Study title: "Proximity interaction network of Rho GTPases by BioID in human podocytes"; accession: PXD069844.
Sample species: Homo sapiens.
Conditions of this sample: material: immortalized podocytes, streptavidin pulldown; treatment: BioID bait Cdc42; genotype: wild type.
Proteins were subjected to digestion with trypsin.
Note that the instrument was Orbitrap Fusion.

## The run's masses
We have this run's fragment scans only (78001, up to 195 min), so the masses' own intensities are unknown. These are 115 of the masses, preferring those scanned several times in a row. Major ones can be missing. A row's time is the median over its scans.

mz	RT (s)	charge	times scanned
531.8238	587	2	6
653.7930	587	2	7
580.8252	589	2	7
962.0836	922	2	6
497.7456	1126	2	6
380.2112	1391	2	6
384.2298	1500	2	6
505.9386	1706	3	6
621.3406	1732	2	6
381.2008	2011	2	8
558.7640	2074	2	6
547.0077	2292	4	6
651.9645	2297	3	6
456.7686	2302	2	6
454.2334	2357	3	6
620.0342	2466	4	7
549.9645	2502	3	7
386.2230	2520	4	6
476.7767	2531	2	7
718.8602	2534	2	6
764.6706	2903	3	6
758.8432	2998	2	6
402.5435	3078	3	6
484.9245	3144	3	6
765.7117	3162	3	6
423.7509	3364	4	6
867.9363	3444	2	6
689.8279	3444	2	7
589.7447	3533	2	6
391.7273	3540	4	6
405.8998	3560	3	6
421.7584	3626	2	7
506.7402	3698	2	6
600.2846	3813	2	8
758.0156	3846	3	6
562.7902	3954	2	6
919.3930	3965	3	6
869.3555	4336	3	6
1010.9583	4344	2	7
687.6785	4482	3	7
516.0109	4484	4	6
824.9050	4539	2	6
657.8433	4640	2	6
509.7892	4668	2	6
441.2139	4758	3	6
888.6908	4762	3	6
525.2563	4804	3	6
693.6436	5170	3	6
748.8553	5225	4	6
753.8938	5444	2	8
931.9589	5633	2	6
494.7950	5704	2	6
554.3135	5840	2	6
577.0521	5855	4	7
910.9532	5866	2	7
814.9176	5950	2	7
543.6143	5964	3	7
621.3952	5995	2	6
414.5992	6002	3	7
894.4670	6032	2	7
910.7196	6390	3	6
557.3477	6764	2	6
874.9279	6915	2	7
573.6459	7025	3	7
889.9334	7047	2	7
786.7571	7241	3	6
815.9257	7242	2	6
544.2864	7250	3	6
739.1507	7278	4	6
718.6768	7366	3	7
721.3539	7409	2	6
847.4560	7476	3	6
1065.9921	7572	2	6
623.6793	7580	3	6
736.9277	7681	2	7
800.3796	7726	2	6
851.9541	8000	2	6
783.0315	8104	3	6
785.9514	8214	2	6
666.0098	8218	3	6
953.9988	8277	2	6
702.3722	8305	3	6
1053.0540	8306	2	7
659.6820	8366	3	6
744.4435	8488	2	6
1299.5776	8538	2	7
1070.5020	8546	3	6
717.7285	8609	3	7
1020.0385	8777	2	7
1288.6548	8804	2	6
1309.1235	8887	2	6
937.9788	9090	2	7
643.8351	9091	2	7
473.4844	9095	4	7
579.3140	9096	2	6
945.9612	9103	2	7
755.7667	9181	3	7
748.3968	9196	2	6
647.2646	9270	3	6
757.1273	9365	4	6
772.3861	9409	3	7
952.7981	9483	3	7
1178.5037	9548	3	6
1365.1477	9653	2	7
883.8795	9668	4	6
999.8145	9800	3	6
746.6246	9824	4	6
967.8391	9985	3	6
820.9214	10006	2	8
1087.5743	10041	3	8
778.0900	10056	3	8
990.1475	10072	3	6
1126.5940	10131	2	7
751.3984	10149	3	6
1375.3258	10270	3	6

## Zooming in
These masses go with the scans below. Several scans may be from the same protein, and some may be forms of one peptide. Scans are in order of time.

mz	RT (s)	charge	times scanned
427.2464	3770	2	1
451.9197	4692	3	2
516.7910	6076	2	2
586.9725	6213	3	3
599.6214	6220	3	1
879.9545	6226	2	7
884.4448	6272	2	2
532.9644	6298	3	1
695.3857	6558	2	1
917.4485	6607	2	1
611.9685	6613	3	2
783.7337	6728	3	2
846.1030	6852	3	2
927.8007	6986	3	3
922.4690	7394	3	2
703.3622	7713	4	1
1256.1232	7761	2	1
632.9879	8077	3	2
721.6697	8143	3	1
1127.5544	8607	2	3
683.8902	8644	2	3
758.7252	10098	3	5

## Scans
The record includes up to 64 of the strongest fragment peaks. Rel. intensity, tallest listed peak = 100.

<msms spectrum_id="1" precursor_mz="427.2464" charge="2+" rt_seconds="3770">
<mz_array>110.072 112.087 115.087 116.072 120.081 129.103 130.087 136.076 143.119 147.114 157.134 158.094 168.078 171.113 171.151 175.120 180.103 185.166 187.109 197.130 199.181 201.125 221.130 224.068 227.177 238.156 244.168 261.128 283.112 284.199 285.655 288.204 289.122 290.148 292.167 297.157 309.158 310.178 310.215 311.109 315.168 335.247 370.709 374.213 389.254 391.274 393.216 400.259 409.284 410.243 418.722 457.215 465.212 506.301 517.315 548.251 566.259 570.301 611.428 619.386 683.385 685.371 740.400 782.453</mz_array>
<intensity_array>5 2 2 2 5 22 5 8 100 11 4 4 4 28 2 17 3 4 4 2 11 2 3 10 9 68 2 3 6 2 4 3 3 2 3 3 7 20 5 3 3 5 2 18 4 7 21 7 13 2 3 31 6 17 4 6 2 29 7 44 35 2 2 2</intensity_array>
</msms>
Peak labels: y1 147.114, y2 310.178, y3 457.215, y4 570.301, y4^2 285.655, y5 683.385, y6 782.453, b2 171.113, b3 284.199, y1-H2O 129.103, y1-NH3 130.087, y2-H2O 292.167, y3-CH4SO 393.216, y4-CH4SO 506.301, y5-CH4SO 619.386, a2 143.119, internal LI-CO 199.181, internal LI 227.177, internal IM(ox) 261.128, internal M(ox)Y-CO 283.112, internal M(ox)Y 311.109, internal LIM(ox) 374.213, Imm-Y 136.076
Call: AVLIM(ox)YK
ID confidence: firm, 99%

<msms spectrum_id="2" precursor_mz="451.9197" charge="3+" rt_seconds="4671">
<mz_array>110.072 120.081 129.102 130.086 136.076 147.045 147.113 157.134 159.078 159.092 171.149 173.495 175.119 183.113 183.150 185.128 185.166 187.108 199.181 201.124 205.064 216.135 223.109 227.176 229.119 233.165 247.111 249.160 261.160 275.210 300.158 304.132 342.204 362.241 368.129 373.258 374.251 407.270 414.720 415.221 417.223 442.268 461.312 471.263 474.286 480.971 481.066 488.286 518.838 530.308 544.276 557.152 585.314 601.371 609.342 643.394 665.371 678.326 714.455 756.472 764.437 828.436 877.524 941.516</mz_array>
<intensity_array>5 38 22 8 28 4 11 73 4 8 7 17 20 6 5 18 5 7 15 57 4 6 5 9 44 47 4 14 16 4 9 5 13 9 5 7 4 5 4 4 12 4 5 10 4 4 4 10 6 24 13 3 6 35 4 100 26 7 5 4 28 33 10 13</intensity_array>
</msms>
Peak labels: y1 147.113, y2 275.210, y3 362.241, y4 461.312, y6 665.371, y7 828.436, y7^2 414.720, y8 941.516, y8^2 471.263, y10^2 585.314, b2 185.128, b3 300.158, y1-H2O 129.102, y1-NH3 130.086, y6-CH4SO 601.371, y7-CH4SO 764.437, y8-CH4SO 877.524, a2 157.134, internal GM(ox)V 304.132, internal LDL 342.204, internal YGM(ox) 368.129, Imm-Y 136.076, y7^2+i 415.221
Call: ALDLLYGM(ox)VSKK
ID confidence: firm, 99%
Probably co-isolated: FILIQNR/2 at m/z 452.27, with y1 175.119, b2 261.160, y3 417.223, y4 530.308, y5 643.394, y6 756.472

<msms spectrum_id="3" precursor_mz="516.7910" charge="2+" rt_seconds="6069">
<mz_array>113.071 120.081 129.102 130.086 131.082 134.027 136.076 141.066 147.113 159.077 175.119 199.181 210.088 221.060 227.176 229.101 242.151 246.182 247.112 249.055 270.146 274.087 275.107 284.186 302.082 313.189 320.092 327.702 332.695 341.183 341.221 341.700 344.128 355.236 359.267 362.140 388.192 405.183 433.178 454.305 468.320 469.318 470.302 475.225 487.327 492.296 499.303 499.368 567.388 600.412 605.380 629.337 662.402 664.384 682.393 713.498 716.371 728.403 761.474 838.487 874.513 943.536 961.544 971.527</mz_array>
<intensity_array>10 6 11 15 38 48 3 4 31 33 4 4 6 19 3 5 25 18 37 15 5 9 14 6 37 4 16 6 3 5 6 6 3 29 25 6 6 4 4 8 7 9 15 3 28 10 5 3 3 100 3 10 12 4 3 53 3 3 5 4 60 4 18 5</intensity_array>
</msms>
Peak labels: y1 147.113, y2 246.182, y3 359.267, y4 487.327, y5 600.412, y6 713.498, y7 874.513, y8 961.544, b2 159.077, b3 320.092, b4 433.178, y1-H2O 129.102, y1-NH3 130.086, y4-H2O 469.318, y4-NH3 470.302, y8-H2O 943.536, b2-H2O 141.066, b3-H2O 302.082, a2 131.082, a4 405.183, internal IL-CO 199.181, internal SC(cm)-CO 221.060, internal IL 227.176, internal LQ 242.151, internal C(cm)I-CO 247.112, internal SC(cm) 249.055, internal C(cm)I 275.107, internal QLV 341.221, internal SC(cm)I-H2O 344.128, internal ILQ 355.236, internal SC(cm)I 362.140, internal C(cm)IL 388.192, internal LQLV 454.305, internal ILQL 468.320, internal SC(cm)IL 475.225
Call: ASC(cm)ILQLVK
ID confidence: firm, 99%

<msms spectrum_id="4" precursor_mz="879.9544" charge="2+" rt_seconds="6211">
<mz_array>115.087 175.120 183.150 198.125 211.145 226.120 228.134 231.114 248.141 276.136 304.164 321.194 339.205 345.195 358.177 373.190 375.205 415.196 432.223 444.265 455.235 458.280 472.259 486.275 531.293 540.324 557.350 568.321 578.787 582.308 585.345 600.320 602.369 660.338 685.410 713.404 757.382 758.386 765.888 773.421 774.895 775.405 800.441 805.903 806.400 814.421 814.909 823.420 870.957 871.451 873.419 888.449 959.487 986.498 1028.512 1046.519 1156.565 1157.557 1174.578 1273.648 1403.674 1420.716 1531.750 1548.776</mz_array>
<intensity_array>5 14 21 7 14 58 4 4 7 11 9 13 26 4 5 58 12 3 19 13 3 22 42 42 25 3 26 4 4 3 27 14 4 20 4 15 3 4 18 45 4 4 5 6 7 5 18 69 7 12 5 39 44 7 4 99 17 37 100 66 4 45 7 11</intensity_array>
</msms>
Peak labels: y1 175.120, y2 304.164, y3 432.223, y4 531.293, y5 660.338, y6 773.421, y7 888.449, y8 959.487, y9 1046.519, y10 1174.578, y11 1273.648, y12 1420.716, y13 1548.776, y13^2 774.895, y14^2 823.420, b2 211.145, b3 339.205, b4 486.275, b5 585.345, b6 713.404, b7 800.441, b9 986.498, y3-NH3 415.196, y9-H2O 1028.512, y10-H2O 1156.565, y10-NH3 1157.557, y10-H2O^2 578.787, y13-NH3 1531.750, y13-H2O^2 765.888, y14-H2O^2 814.421, y14-NH3^2 814.909, b3-H2O 321.194, b5-NH3 568.321, a2 183.150, a4 458.280, a5 557.350, a6 685.410, parent-H2O^2 870.957, parent-NH3^2 871.451, internal PQ-CO 198.125, internal PQ 226.120, internal VQ 228.134, internal QF-CO 248.141, internal QF 276.136, internal PQF 373.190, internal QFV 375.205, internal PQFV 472.259, internal PQFVQ 600.320
Call: LPQFVQSADLEVQER
ID confidence: firm, 99%

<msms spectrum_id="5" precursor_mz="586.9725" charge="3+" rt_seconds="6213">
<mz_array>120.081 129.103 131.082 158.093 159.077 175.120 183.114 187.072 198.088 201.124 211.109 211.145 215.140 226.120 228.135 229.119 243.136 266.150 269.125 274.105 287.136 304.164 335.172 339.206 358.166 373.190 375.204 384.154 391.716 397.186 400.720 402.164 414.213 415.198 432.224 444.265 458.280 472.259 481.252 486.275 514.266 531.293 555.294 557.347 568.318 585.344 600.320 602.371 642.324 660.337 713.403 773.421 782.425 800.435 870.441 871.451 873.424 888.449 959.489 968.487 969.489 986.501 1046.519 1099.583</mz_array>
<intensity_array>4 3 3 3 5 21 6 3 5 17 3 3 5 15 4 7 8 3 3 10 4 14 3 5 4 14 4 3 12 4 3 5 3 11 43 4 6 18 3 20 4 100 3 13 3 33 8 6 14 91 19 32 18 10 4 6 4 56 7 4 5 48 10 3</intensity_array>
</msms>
Same neutral mass as scan 4, at another charge and at about the same time. Shared peaks include that scan's y2, y3, y4, y5, y6, y7, y8 and y9.
Peak labels: y1 175.120, y2 304.164, y3 432.224, y4 531.293, y4^2 266.150, y5 660.337, y6 773.421, y7 888.449, y8 959.489, y9 1046.519, b2 211.145, b3 339.206, b4 486.275, b5 585.344, b6 713.403, b7 800.435, b9 986.501, b10 1099.583, y1-NH3 158.093, y2-NH3 287.136, y3-H2O 414.213, y3-NH3 415.198, y4-NH3 514.266, y5-H2O 642.324, y7-H2O 870.441, b5-NH3 568.318, b7-H2O 782.425, b9-H2O 968.487, a4 458.280, a5 557.347, internal SA-CO 131.082, internal SA 159.077, internal AD 187.072, internal DL-CO 201.124, internal LE-CO 215.140, internal PQ 226.120, internal VQ 228.135, internal DL 229.119, internal LE 243.136, internal SAD 274.105, internal DLE 358.166, internal PQF 373.190, internal QFV 375.204, internal QSAD 402.164, internal PQFV 472.259, internal PQFVQ 600.320, Imm-F 120.081
Call: LPQFVQSADLEVQER
ID confidence: firm, 98%

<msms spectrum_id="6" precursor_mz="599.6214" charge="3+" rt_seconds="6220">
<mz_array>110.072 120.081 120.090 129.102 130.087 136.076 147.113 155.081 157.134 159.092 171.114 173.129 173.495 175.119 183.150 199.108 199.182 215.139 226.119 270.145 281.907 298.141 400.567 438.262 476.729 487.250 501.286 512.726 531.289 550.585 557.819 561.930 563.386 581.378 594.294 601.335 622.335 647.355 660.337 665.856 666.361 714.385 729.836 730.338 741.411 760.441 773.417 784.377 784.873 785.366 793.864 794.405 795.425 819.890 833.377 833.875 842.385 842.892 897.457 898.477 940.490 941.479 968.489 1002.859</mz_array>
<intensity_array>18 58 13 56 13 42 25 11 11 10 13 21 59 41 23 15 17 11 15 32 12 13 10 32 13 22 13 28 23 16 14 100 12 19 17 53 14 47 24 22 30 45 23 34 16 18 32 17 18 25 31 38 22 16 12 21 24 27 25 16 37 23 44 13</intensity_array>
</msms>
Relative to scan 5, the neutral mass is about 37.95 Da heavier. Shared peaks include that scan's y1, y4, y5 and y6.
Peak labels: y1 175.119, y4 531.289, y5 660.337, y6 773.417, y12^2 729.836, y13^2 793.864, y14^2 842.385, y14^3 561.930, y14-H2O^2 833.377, y14-NH3^2 833.875, a2 183.150, Imm-F 120.081, y12^2+i 730.338, y14^2+i 842.892
Call: LPQFVQSADLEVQER and a calcium ion in place of two protons (+37.947 Da), position not fixed by the fragments
ID confidence: good, 90%

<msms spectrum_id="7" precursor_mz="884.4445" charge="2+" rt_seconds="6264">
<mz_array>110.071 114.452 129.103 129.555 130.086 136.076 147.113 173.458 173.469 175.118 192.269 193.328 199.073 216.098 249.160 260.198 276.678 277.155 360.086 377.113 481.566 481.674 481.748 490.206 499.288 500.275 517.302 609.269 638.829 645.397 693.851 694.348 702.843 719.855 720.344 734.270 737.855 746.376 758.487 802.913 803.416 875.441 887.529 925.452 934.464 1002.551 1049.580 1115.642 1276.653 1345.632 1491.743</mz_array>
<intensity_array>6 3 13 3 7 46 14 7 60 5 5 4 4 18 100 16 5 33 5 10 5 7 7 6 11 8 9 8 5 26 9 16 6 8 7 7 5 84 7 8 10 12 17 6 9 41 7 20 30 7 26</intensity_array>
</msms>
Peak labels: y1 147.113, y2 260.198, y4 517.302, y5 645.397, y6 758.487, y7 887.529, y8 1002.551, y9 1115.642, y10 1276.653, y10^2 638.829, y12 1491.743, y12^2 746.376, y13^2 802.913, b2 277.155, y1-H2O 129.103, y1-NH3 130.086, y4-H2O 499.288, y4-NH3 500.275, y11-H2O^2 693.851, y11-NH3^2 694.348, y12-NH3^2 737.855, a2 249.160, parent-H2O^2 875.441, internal SQ 216.098, internal SQC(cm) 377.113, Imm-Y 136.076, y13^2+i 803.416
Call: YISQC(cm)IDEIKQELK
ID confidence: firm, 99%

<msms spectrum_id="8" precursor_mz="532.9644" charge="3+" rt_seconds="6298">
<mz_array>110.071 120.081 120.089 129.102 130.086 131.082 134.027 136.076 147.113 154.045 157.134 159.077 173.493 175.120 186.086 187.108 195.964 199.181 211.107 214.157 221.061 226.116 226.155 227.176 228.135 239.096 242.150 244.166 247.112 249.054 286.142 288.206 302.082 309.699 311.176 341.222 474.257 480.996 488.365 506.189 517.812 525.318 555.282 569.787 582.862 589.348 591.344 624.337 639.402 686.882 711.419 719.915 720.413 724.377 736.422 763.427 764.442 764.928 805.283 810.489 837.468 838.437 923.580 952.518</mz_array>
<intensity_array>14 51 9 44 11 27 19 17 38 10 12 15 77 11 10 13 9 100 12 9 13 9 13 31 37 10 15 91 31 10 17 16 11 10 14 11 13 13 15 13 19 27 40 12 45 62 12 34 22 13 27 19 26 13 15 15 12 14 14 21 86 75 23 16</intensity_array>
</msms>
Against scan 3, this peptide measures about 564.30 Da heavier. Shared peaks include that scan's b2 and y1. Shifted by that mass: that scan's y2 to 810.489 (y6 here), y3 to 923.580 (y7 here).
Peak labels: y1 147.113, y4 525.318, y5 711.419, y6 810.489, y7 923.580, y9^2 582.862, y10^2 639.402, y11^2 719.915, y12^2 763.427, b2 159.077, y1-H2O 129.102, y1-NH3 130.086, y8-NH3^2 517.812, b3-H2O 302.082, a2 131.082, internal QLV 341.222, Imm-H 110.071, y11^2+i 720.413
Call: ASC(cm)ILQLVK(cm)HIQK
ID confidence: fair, 75%
Other contenders: anything else (speculative, 25%)

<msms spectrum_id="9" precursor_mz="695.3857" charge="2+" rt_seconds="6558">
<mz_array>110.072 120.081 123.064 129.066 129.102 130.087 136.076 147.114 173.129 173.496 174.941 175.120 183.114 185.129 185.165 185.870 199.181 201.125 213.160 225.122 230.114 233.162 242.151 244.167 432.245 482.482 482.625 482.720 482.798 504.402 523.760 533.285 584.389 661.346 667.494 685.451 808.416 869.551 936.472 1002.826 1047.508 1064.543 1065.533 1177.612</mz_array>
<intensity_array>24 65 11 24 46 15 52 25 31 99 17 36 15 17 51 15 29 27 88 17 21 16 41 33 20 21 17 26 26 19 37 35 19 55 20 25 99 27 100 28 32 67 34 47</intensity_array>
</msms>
Peak labels: y1 175.120, y4 533.285, y5 661.346, y6 808.416, y7 936.472, y8 1064.543, y9 1177.612, b2 213.160, y8-NH3 1047.508, y8-H2O^2 523.760, a2 185.165, internal QT 230.114, internal LQ 242.151, Imm-F 120.081
Call: VLLQQFQTAWR
ID confidence: firm, 99%

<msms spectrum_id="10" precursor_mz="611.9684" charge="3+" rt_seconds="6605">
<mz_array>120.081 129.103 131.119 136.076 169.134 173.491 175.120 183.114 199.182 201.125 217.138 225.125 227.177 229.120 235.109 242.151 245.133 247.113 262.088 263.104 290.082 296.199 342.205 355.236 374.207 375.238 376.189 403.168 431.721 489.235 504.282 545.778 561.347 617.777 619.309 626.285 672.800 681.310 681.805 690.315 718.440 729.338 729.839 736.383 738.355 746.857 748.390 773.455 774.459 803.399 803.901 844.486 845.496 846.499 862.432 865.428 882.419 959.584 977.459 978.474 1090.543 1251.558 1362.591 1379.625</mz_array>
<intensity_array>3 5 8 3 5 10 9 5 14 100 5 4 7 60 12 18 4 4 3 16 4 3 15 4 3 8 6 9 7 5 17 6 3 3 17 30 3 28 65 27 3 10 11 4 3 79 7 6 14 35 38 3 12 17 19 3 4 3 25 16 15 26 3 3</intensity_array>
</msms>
Peak labels: y1 175.120, y3 375.238, y4 504.282, y5 619.309, y6^2 374.207, y7 862.432, y7^2 431.721, y8 977.459, y8^2 489.235, y9 1090.543, y9^2 545.778, y10 1251.558, y10^2 626.285, y11 1379.625, y11^2 690.315, y12^2 746.857, y13^2 803.399, b2 229.120, b3 342.205, y10-NH3^2 617.777, y11-NH3 1362.591, y11-H2O^2 681.310, y11-NH3^2 681.805, a2 201.125, internal LI-CO 199.182, internal LI 227.177, internal LQ 242.151, internal QC(cm)-CO 262.088, internal QC(cm) 290.082, internal ILQ 355.236, internal LQC(cm) 403.168, y13^2+i 803.901
Call: DLILQC(cm)LDDKDESIR
ID confidence: firm, 99%

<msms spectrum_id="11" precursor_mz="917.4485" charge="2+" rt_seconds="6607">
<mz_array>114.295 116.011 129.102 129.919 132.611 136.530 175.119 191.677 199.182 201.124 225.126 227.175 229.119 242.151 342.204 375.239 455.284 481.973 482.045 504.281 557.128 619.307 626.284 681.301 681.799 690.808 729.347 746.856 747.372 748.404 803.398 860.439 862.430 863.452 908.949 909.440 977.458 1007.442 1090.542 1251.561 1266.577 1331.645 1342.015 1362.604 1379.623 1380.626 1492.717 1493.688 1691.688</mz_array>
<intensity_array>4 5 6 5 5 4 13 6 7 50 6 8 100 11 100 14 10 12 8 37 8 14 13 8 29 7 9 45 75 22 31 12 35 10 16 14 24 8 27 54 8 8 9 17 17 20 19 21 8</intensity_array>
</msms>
The same neutral mass as scan 10, at another charge and at about the same time. Shared peaks include scan 10's y7, y8, y9, y10, y10^2, y11, y12^2 and y13^2.
Peak labels: y1 175.119, y3 375.239, y4 504.281, y5 619.307, y7 862.430, y8 977.458, y9 1090.542, y10 1251.561, y10^2 626.284, y11 1379.623, y12 1492.717, y12^2 746.856, y13^2 803.398, b2 229.119, b3 342.204, b4 455.284, y11-NH3 1362.604, y11-H2O^2 681.301, y11-NH3^2 681.799, a2 201.124, parent-NH3^2 908.949, internal LI-CO 199.182, internal LI 227.175, internal LQ 242.151, y11+i 1380.626
Call: DLILQC(cm)LDDKDESIR
ID confidence: firm, 99%

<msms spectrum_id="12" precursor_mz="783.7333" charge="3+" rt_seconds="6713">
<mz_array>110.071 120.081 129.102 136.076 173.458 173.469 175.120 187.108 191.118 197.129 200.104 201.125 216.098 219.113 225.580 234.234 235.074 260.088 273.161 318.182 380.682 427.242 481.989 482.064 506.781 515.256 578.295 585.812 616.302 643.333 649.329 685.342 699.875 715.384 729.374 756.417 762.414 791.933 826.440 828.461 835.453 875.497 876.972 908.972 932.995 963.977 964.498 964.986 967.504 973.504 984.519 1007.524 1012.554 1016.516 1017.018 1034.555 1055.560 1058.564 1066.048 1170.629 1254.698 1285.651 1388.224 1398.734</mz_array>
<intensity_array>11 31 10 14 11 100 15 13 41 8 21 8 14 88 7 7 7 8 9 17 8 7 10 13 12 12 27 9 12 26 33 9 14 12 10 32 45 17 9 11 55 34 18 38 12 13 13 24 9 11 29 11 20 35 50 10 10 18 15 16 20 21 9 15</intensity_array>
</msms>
Peak labels: y1 175.120, y5 578.295, y6 649.329, y7 762.414, y8 875.497, y9 1012.554, y9^2 506.781, y11 1170.629, y11^2 585.812, y12 1285.651, y12^2 643.333, y13 1398.734, y13^2 699.875, y14^2 756.417, y15^2 791.933, y16^2 835.453, y17^2 908.972, y19^2 1016.516, y20^2 1066.048, b2 219.113, b3 318.182, b19^2 973.504, y16-H2O^2 826.440, y17-CH4SO^2 876.972, y18-H2O^2 963.977, y19-CH4SO^2 984.519, y19-H2O^2 1007.524, b5-H2O 515.256, b19-H2O^2 964.498, b19-NH3^2 964.986, a2 191.118, internal VS 187.108, internal SQ 216.098, internal M(ox)S 235.074, Imm-H 110.071, Imm-F 120.081, y19^2+i 1017.018
Call: FAVSQM(ox)SALLDSAHLLASSTQR
ID confidence: firm, 99%

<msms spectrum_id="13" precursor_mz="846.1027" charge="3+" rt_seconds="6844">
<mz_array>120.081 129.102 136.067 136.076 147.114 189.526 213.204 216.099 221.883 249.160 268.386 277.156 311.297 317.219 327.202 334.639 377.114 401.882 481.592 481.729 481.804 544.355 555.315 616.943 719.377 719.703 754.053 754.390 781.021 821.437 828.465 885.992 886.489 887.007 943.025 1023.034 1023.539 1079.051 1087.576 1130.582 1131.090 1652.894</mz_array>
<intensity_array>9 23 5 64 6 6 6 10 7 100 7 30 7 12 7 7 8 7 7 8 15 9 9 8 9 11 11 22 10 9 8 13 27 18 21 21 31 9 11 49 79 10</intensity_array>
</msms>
Against scan 7, the neutral mass is about 768.41 Da heavier. Shared peaks include that scan's b2 and y1. Shifted by that mass, divided by the ion's charge: scan 7's y10^2 to 1023.034 (y17^2 here), y12^2 to 1130.582 (y19^2 here).
Peak labels: y1 147.114, y3 317.219, y5 544.355, y14^2 828.465, y15^2 885.992, y17^2 1023.034, y19^2 1130.582, y19^3 754.053, b2 277.156, y1-H2O 129.102, a2 249.160, internal SQ 216.099, internal SQC(cm) 377.114, Imm-Y 136.076, y19^3+i 754.390, y15^2+i 886.489, y17^2+i 1023.539, y19^2+i 1131.090
Call: YISQC(cm)IDEIKQELKQDNIAVK
ID confidence: good, 90%

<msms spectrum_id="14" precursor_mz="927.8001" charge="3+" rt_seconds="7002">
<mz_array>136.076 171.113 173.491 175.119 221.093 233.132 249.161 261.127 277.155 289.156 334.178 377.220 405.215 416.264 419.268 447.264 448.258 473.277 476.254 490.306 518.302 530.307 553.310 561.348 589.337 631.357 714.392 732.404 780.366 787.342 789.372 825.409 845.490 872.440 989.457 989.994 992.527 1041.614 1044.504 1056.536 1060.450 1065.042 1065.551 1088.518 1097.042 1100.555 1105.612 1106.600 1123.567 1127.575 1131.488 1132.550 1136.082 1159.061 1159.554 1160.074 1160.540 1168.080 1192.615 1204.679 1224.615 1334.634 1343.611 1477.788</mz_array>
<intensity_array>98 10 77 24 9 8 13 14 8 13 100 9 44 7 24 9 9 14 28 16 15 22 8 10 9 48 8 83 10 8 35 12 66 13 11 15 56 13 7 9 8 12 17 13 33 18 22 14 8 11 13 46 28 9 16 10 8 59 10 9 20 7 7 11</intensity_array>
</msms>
Peak labels: y1 175.119, y3 416.264, y4 530.307, y5 631.357, y6 732.404, y7 845.490, y8 992.527, y9 1105.612, y9^2 553.310, y10 1204.679, y13 1477.788, y15^2 872.440, y19^2 1097.042, y20^2 1132.550, y21^2 1168.080, y22^2 1224.615, b2 171.113, b3 334.178, b4 447.264, b5 518.302, b6 589.337, b15^2 789.372, y6-H2O 714.392, y9-CH4SO 1041.614, y19-CH4SO^2 1065.042, y19-NH3^2 1088.518, y20-CH4SO^2 1100.555, y20-H2O^2 1123.567, y21-CH4SO^2 1136.082, y21-H2O^2 1159.061, y21-NH3^2 1159.554, y22-CH4SO^2 1192.615, b15-H2O^2 780.366, a4 419.268, a5 490.306, internal GY 221.093, internal IM(ox)-CO 233.132, internal YL-CO 249.161, internal IM(ox) 261.127, internal YL 277.155, internal GYLA 405.215, Imm-Y 136.076, y19-CH4SO^2+i 1065.551
Call: IGYLAASQSFHEGTDVIM(ox)LTTNQIR
ID confidence: firm, 99%

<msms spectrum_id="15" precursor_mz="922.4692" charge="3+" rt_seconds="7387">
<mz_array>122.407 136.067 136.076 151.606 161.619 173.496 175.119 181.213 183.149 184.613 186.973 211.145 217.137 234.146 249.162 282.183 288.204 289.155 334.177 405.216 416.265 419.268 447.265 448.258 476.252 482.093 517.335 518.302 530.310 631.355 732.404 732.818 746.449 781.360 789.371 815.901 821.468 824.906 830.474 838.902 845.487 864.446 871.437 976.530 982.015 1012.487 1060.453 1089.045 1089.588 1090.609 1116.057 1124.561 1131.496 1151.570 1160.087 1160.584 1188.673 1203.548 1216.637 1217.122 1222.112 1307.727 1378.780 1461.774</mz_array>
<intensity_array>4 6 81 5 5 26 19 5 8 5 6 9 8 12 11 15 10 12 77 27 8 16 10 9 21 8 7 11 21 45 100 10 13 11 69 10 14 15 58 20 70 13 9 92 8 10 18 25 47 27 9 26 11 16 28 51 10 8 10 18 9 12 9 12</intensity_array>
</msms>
Against scan 14, the neutral mass is about 15.99 Da lighter. Recurring here: scan 14's b5, b15^2, y1, y3, y4, y5, y6 and y7. Moved by the same mass, divided by the ion's charge: scan 14's y8 to 976.530, y10 to 1188.673, y13 to 1461.774, y15^2 to 864.446, y19^2 to 1089.045.
Peak labels: y1 175.119, y2 288.204, y3 416.265, y4 530.310, y5 631.355, y6 732.404, y7 845.487, y8 976.530, y10 1188.673, y13 1461.774, y15^2 864.446, y19^2 1089.045, y20^2 1124.561, y21^2 1160.087, y22^2 1216.637, b3 334.177, b4 447.265, b5 518.302, b15^2 789.371, b16^2 838.902, y20-NH3^2 1116.057, y21-NH3^2 1151.570, a4 419.268, internal GYLA 405.216, Imm-Y 136.076, y21^2+i 1160.584
Call: IGYLAASQSFHEGTDVIMLTTNQIR
ID confidence: firm, 99%

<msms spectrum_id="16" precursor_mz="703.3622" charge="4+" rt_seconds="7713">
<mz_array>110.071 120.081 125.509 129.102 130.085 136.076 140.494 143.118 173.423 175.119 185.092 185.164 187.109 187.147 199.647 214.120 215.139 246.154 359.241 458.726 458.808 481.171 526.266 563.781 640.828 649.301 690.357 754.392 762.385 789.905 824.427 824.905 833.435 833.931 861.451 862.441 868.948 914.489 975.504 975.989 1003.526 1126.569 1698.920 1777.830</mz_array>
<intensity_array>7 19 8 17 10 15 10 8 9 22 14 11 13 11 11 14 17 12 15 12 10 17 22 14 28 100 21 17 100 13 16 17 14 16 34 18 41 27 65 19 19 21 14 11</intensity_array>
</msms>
Peak labels: y1 175.119, y2 246.154, y3 359.241, y5 649.301, y6 762.385, y7 861.451, y8 975.504, b7 914.489, b9 1126.569, b9^2 563.781, b11^2 640.828, b12^2 690.357, b13^2 754.392, b15^2 833.435, b16^2 868.948, y16-H2O^2 833.931, b15-H2O^2 824.427, b15-NH3^2 824.905, internal VN 214.120
Call: LK(cm)EKLEDPDPGVQSAAVNVIC(cm)ELAR
ID confidence: speculative, 35%
Other contenders: LKEK(cm)LEDPDPGVQSAAVNVIC(cm)ELAR (speculative, 35%); anything else (speculative, 30%)

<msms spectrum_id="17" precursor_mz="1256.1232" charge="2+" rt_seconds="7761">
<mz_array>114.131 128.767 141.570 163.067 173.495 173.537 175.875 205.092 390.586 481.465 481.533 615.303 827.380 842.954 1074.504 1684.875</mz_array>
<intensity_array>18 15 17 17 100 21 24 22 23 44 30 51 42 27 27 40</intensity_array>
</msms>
Peak labels: y16 1684.875, y16^2 842.954, b5 615.303, b7 827.380
Call: EKLEDPDPGVQSAAVNVIC(cm)ELAR
ID confidence: tentative, 60%
Other contenders: anything else (tentative, 40%)

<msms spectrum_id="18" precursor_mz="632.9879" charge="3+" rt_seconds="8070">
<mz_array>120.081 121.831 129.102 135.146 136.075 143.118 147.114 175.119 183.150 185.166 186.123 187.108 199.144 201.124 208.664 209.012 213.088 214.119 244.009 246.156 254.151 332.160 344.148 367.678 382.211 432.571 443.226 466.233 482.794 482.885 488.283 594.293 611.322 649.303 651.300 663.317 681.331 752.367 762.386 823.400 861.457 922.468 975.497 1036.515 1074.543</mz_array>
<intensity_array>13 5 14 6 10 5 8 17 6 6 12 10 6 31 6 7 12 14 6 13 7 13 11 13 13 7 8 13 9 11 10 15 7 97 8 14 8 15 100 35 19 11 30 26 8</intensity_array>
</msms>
Peak labels: y1 175.119, y2 246.156, y4 488.283, y5 649.303, y6 762.386, y7 861.457, y8 975.497, b2 213.088, b5 466.233, b6 594.293, b7 681.331, b8 752.367, b9 823.400, b10 922.468, b11 1036.515, b7-H2O 663.317, internal VN-CO 186.123, internal VN 214.119, internal PGV 254.151, internal PGVQ 382.211
Call: PDPGVQSAAVNVIC(cm)ELAR
ID confidence: firm, 99%

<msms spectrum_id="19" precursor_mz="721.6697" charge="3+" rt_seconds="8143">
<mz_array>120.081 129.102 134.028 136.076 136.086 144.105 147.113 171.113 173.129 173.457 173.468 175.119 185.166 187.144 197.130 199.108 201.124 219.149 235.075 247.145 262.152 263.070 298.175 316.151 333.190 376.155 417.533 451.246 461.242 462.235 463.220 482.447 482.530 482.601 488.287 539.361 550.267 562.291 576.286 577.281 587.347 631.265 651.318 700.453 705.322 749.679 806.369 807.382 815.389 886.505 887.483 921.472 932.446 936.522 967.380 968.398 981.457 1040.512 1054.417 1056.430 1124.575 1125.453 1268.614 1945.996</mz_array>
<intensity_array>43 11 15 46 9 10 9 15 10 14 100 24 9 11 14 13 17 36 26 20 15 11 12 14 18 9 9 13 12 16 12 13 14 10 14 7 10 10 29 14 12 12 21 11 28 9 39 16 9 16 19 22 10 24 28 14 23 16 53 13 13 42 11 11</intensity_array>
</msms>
Peak labels: y1 175.119, y2 262.152, y3 333.190, y4 462.235, y6 705.322, y7 806.369, y8 967.380, y9 1054.417, y10 1125.453, b2 247.145, b5 562.291, b8-H2O 921.472, a2 219.149, internal SDI 316.151, internal FSDI 463.220, Imm-F 120.081, Imm-Y 136.076
Call: VFSDIIYTVASC(cm)TENEASR
ID confidence: firm, 99%

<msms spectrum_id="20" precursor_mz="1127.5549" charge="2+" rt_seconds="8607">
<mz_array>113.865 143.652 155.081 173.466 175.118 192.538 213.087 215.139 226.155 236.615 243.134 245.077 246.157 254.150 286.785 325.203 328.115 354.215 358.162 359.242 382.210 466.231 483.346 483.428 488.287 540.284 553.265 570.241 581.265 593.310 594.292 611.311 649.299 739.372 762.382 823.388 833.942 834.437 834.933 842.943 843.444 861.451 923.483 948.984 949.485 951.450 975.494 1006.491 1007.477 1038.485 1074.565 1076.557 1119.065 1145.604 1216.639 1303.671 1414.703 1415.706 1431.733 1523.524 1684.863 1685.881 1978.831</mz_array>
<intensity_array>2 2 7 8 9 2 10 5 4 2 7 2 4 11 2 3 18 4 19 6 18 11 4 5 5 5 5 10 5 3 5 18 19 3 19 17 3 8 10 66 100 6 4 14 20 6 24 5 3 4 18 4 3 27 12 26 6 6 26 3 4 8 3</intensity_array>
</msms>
Compared with scan 18, this peptide measures about 357.15 Da heavier. Shared peaks include scan 18's y1, y2, y4, y5, y6, y7 and y8. Shifted by that mass: that scan's b2 to 570.241 (b5 here), b5 to 823.388 (b8 here), b6 to 951.450 (b9 here), b7 to 1038.485 (b10 here).
Peak labels: y1 175.118, y2 246.157, y3 359.242, y4 488.287, y5 649.299, y6 762.382, y7 861.451, y8 975.494, y9 1074.565, y10 1145.604, y11 1216.639, y12 1303.671, y13 1431.733, y16 1684.863, y16^2 842.943, y18^2 948.984, y19^2 1006.491, b2 243.134, b3 358.162, b5 570.241, b8 823.388, b9 951.450, b10 1038.485, y7-H2O 843.444, y13-NH3 1414.703, y16-H2O^2 833.942, y16-NH3^2 834.437, a2 215.139, internal PG 155.081, internal DP 213.087, internal ED 245.077, internal PGV 254.150, internal DPD 328.115, internal PGVQ 382.210, internal PDPGV 466.231, internal PDPGVQ 594.292, y16-NH3^2+i 834.933, y18^2+i 949.485, y13-NH3+i 1415.706
Call: LEDPDPGVQSAAVNVIC(cm)ELAR
ID confidence: firm, 99%

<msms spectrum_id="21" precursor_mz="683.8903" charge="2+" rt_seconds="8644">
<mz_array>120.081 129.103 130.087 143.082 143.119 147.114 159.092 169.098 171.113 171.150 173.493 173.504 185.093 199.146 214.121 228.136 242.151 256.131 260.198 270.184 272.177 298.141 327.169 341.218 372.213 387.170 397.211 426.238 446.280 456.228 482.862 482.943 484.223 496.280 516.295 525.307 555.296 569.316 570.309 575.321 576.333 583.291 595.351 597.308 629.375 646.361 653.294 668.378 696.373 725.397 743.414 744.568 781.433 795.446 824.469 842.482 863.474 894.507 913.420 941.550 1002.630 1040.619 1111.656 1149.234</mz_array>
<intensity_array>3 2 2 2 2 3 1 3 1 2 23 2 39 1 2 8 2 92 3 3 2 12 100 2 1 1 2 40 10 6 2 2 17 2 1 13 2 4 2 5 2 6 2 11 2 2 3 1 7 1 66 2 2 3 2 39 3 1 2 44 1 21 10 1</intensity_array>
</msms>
Peak labels: y1 147.114, y2 260.198, y3 446.280, y4 575.321, y5 646.361, y6 743.414, y6^2 372.213, y7 842.482, y8 941.550, y9 1040.619, y10 1111.656, b2 185.093, b3 256.131, b4 327.169, b5 426.238, b6 525.307, y1-H2O 129.103, y1-NH3 130.087, y6-H2O 725.397, y7-H2O 824.469, a3 228.136, internal AA 143.082, internal AV-CO 143.119, internal PA 169.098, internal AV 171.113, internal VV-CO 171.150, internal VV 199.146, internal AAA 214.121, internal AAV 242.151, internal AVV 270.184, internal PAE 298.141, internal AAVV 341.218, internal AEW 387.170, internal VPAE 397.211, internal PAEW 484.223, internal PAEWI 597.308, Imm-W 159.092
Call: (ac)-AAAAVVVPAEWIK
ID confidence: firm, 99%

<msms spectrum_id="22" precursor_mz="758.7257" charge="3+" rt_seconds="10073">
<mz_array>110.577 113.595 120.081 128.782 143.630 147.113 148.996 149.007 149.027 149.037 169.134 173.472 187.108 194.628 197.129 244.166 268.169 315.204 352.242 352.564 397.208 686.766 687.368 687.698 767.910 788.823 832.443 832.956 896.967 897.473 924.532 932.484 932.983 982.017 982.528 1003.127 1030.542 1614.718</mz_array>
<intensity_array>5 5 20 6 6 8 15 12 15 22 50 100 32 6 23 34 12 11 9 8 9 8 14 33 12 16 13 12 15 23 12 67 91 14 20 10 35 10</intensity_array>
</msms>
Peak labels: y1 147.113, y2 244.166, y3 315.204, y9 924.532, y16^2 832.443, y17^2 896.967, y18^2 932.484, y19^2 982.017, y20^2 1030.542, y20^3 687.368, a2 187.108, internal PVA 268.169, internal PVAE 397.208, Imm-F 120.081, y20^3+i 687.698, y17^2+i 897.473, y18^2+i 932.983, y19^2+i 982.528
Call: DVPVAEEVSALFAGELNPVAPK + a sodium ion in place of a proton (+21.982 Da) (site open)
ID confidence: tentative, 40%
Other contenders: anything else (tentative, 60%)

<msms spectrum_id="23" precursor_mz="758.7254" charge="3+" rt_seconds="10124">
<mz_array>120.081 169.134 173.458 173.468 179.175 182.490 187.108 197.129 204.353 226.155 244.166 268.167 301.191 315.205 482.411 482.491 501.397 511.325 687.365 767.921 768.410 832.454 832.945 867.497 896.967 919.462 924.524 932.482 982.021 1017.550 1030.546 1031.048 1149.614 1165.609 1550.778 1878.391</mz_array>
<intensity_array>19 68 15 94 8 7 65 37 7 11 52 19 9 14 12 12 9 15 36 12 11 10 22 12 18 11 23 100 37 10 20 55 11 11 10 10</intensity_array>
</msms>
Peak labels: no ion series assigned
Call: unknown

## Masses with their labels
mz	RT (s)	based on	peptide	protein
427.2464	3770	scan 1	AVLIM(ox)YK	AP3D1
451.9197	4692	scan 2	ALDLLYGM(ox)VSKK	AP3D1
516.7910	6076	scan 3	ASC(cm)ILQLVK	AP3D1
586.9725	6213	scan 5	LPQFVQSADLEVQER	AP3D1
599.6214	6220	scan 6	LPQFVQSADLEVQER with a calcium ion in place of two protons (+37.947 Da); the site is not settled	AP3D1
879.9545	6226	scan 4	LPQFVQSADLEVQER	AP3D1
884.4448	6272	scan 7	YISQC(cm)IDEIKQELK	AP3D1
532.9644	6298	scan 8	ASC(cm)ILQLVK(cm)HIQK (uncertain)	AP3D1, if the peptide is right
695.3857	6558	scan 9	VLLQQFQTAWR	EVC2
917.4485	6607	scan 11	DLILQC(cm)LDDKDESIR	AP3D1
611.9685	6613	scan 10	DLILQC(cm)LDDKDESIR	AP3D1
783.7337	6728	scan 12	FAVSQM(ox)SALLDSAHLLASSTQR	AP3D1
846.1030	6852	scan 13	YISQC(cm)IDEIKQELKQDNIAVK	AP3D1
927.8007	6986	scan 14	IGYLAASQSFHEGTDVIM(ox)LTTNQIR	AP3D1
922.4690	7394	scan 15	IGYLAASQSFHEGTDVIMLTTNQIR	AP3D1
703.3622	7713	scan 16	LK(cm)EKLEDPDPGVQSAAVNVIC(cm)ELAR (only a guess)	AP3D1, if the peptide is right
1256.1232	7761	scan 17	EKLEDPDPGVQSAAVNVIC(cm)ELAR (uncertain)	AP3D1, if the peptide is right
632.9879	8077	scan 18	PDPGVQSAAVNVIC(cm)ELAR	AP3D1
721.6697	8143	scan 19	VFSDIIYTVASC(cm)TENEASR	THOC2
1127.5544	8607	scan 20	LEDPDPGVQSAAVNVIC(cm)ELAR	AP3D1
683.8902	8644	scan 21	(ac)-AAAAVVVPAEWIK	THOC2
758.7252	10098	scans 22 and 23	DVPVAEEVSALFAGELNPVAPK, carrying a sodium ion in place of a proton (+21.982 Da) at an undetermined site (only a guess)	AP3D1, if the peptide is right

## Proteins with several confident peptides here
- Scans 1, 2, 3, 4, 5, 6, 7, 10, 11, 12, 13, 14, 15, 18 and 20: 11 peptides of AP-3 complex subunit delta-1 (AP3D1, O14617). These scans cover residues 35-55, 93-117, 166-172, 192-212, 343-357, 360-371, 454-475 and 557-580 of its 1153 residues. Scans 8, 16, 17 and 22 may belong here too.
- Scans 19 and 21: 2 peptides of THO complex subunit 2 (THOC2, Q8NI27). These scans cover residues 2-14 and 1020-1038 of its 1593 residues.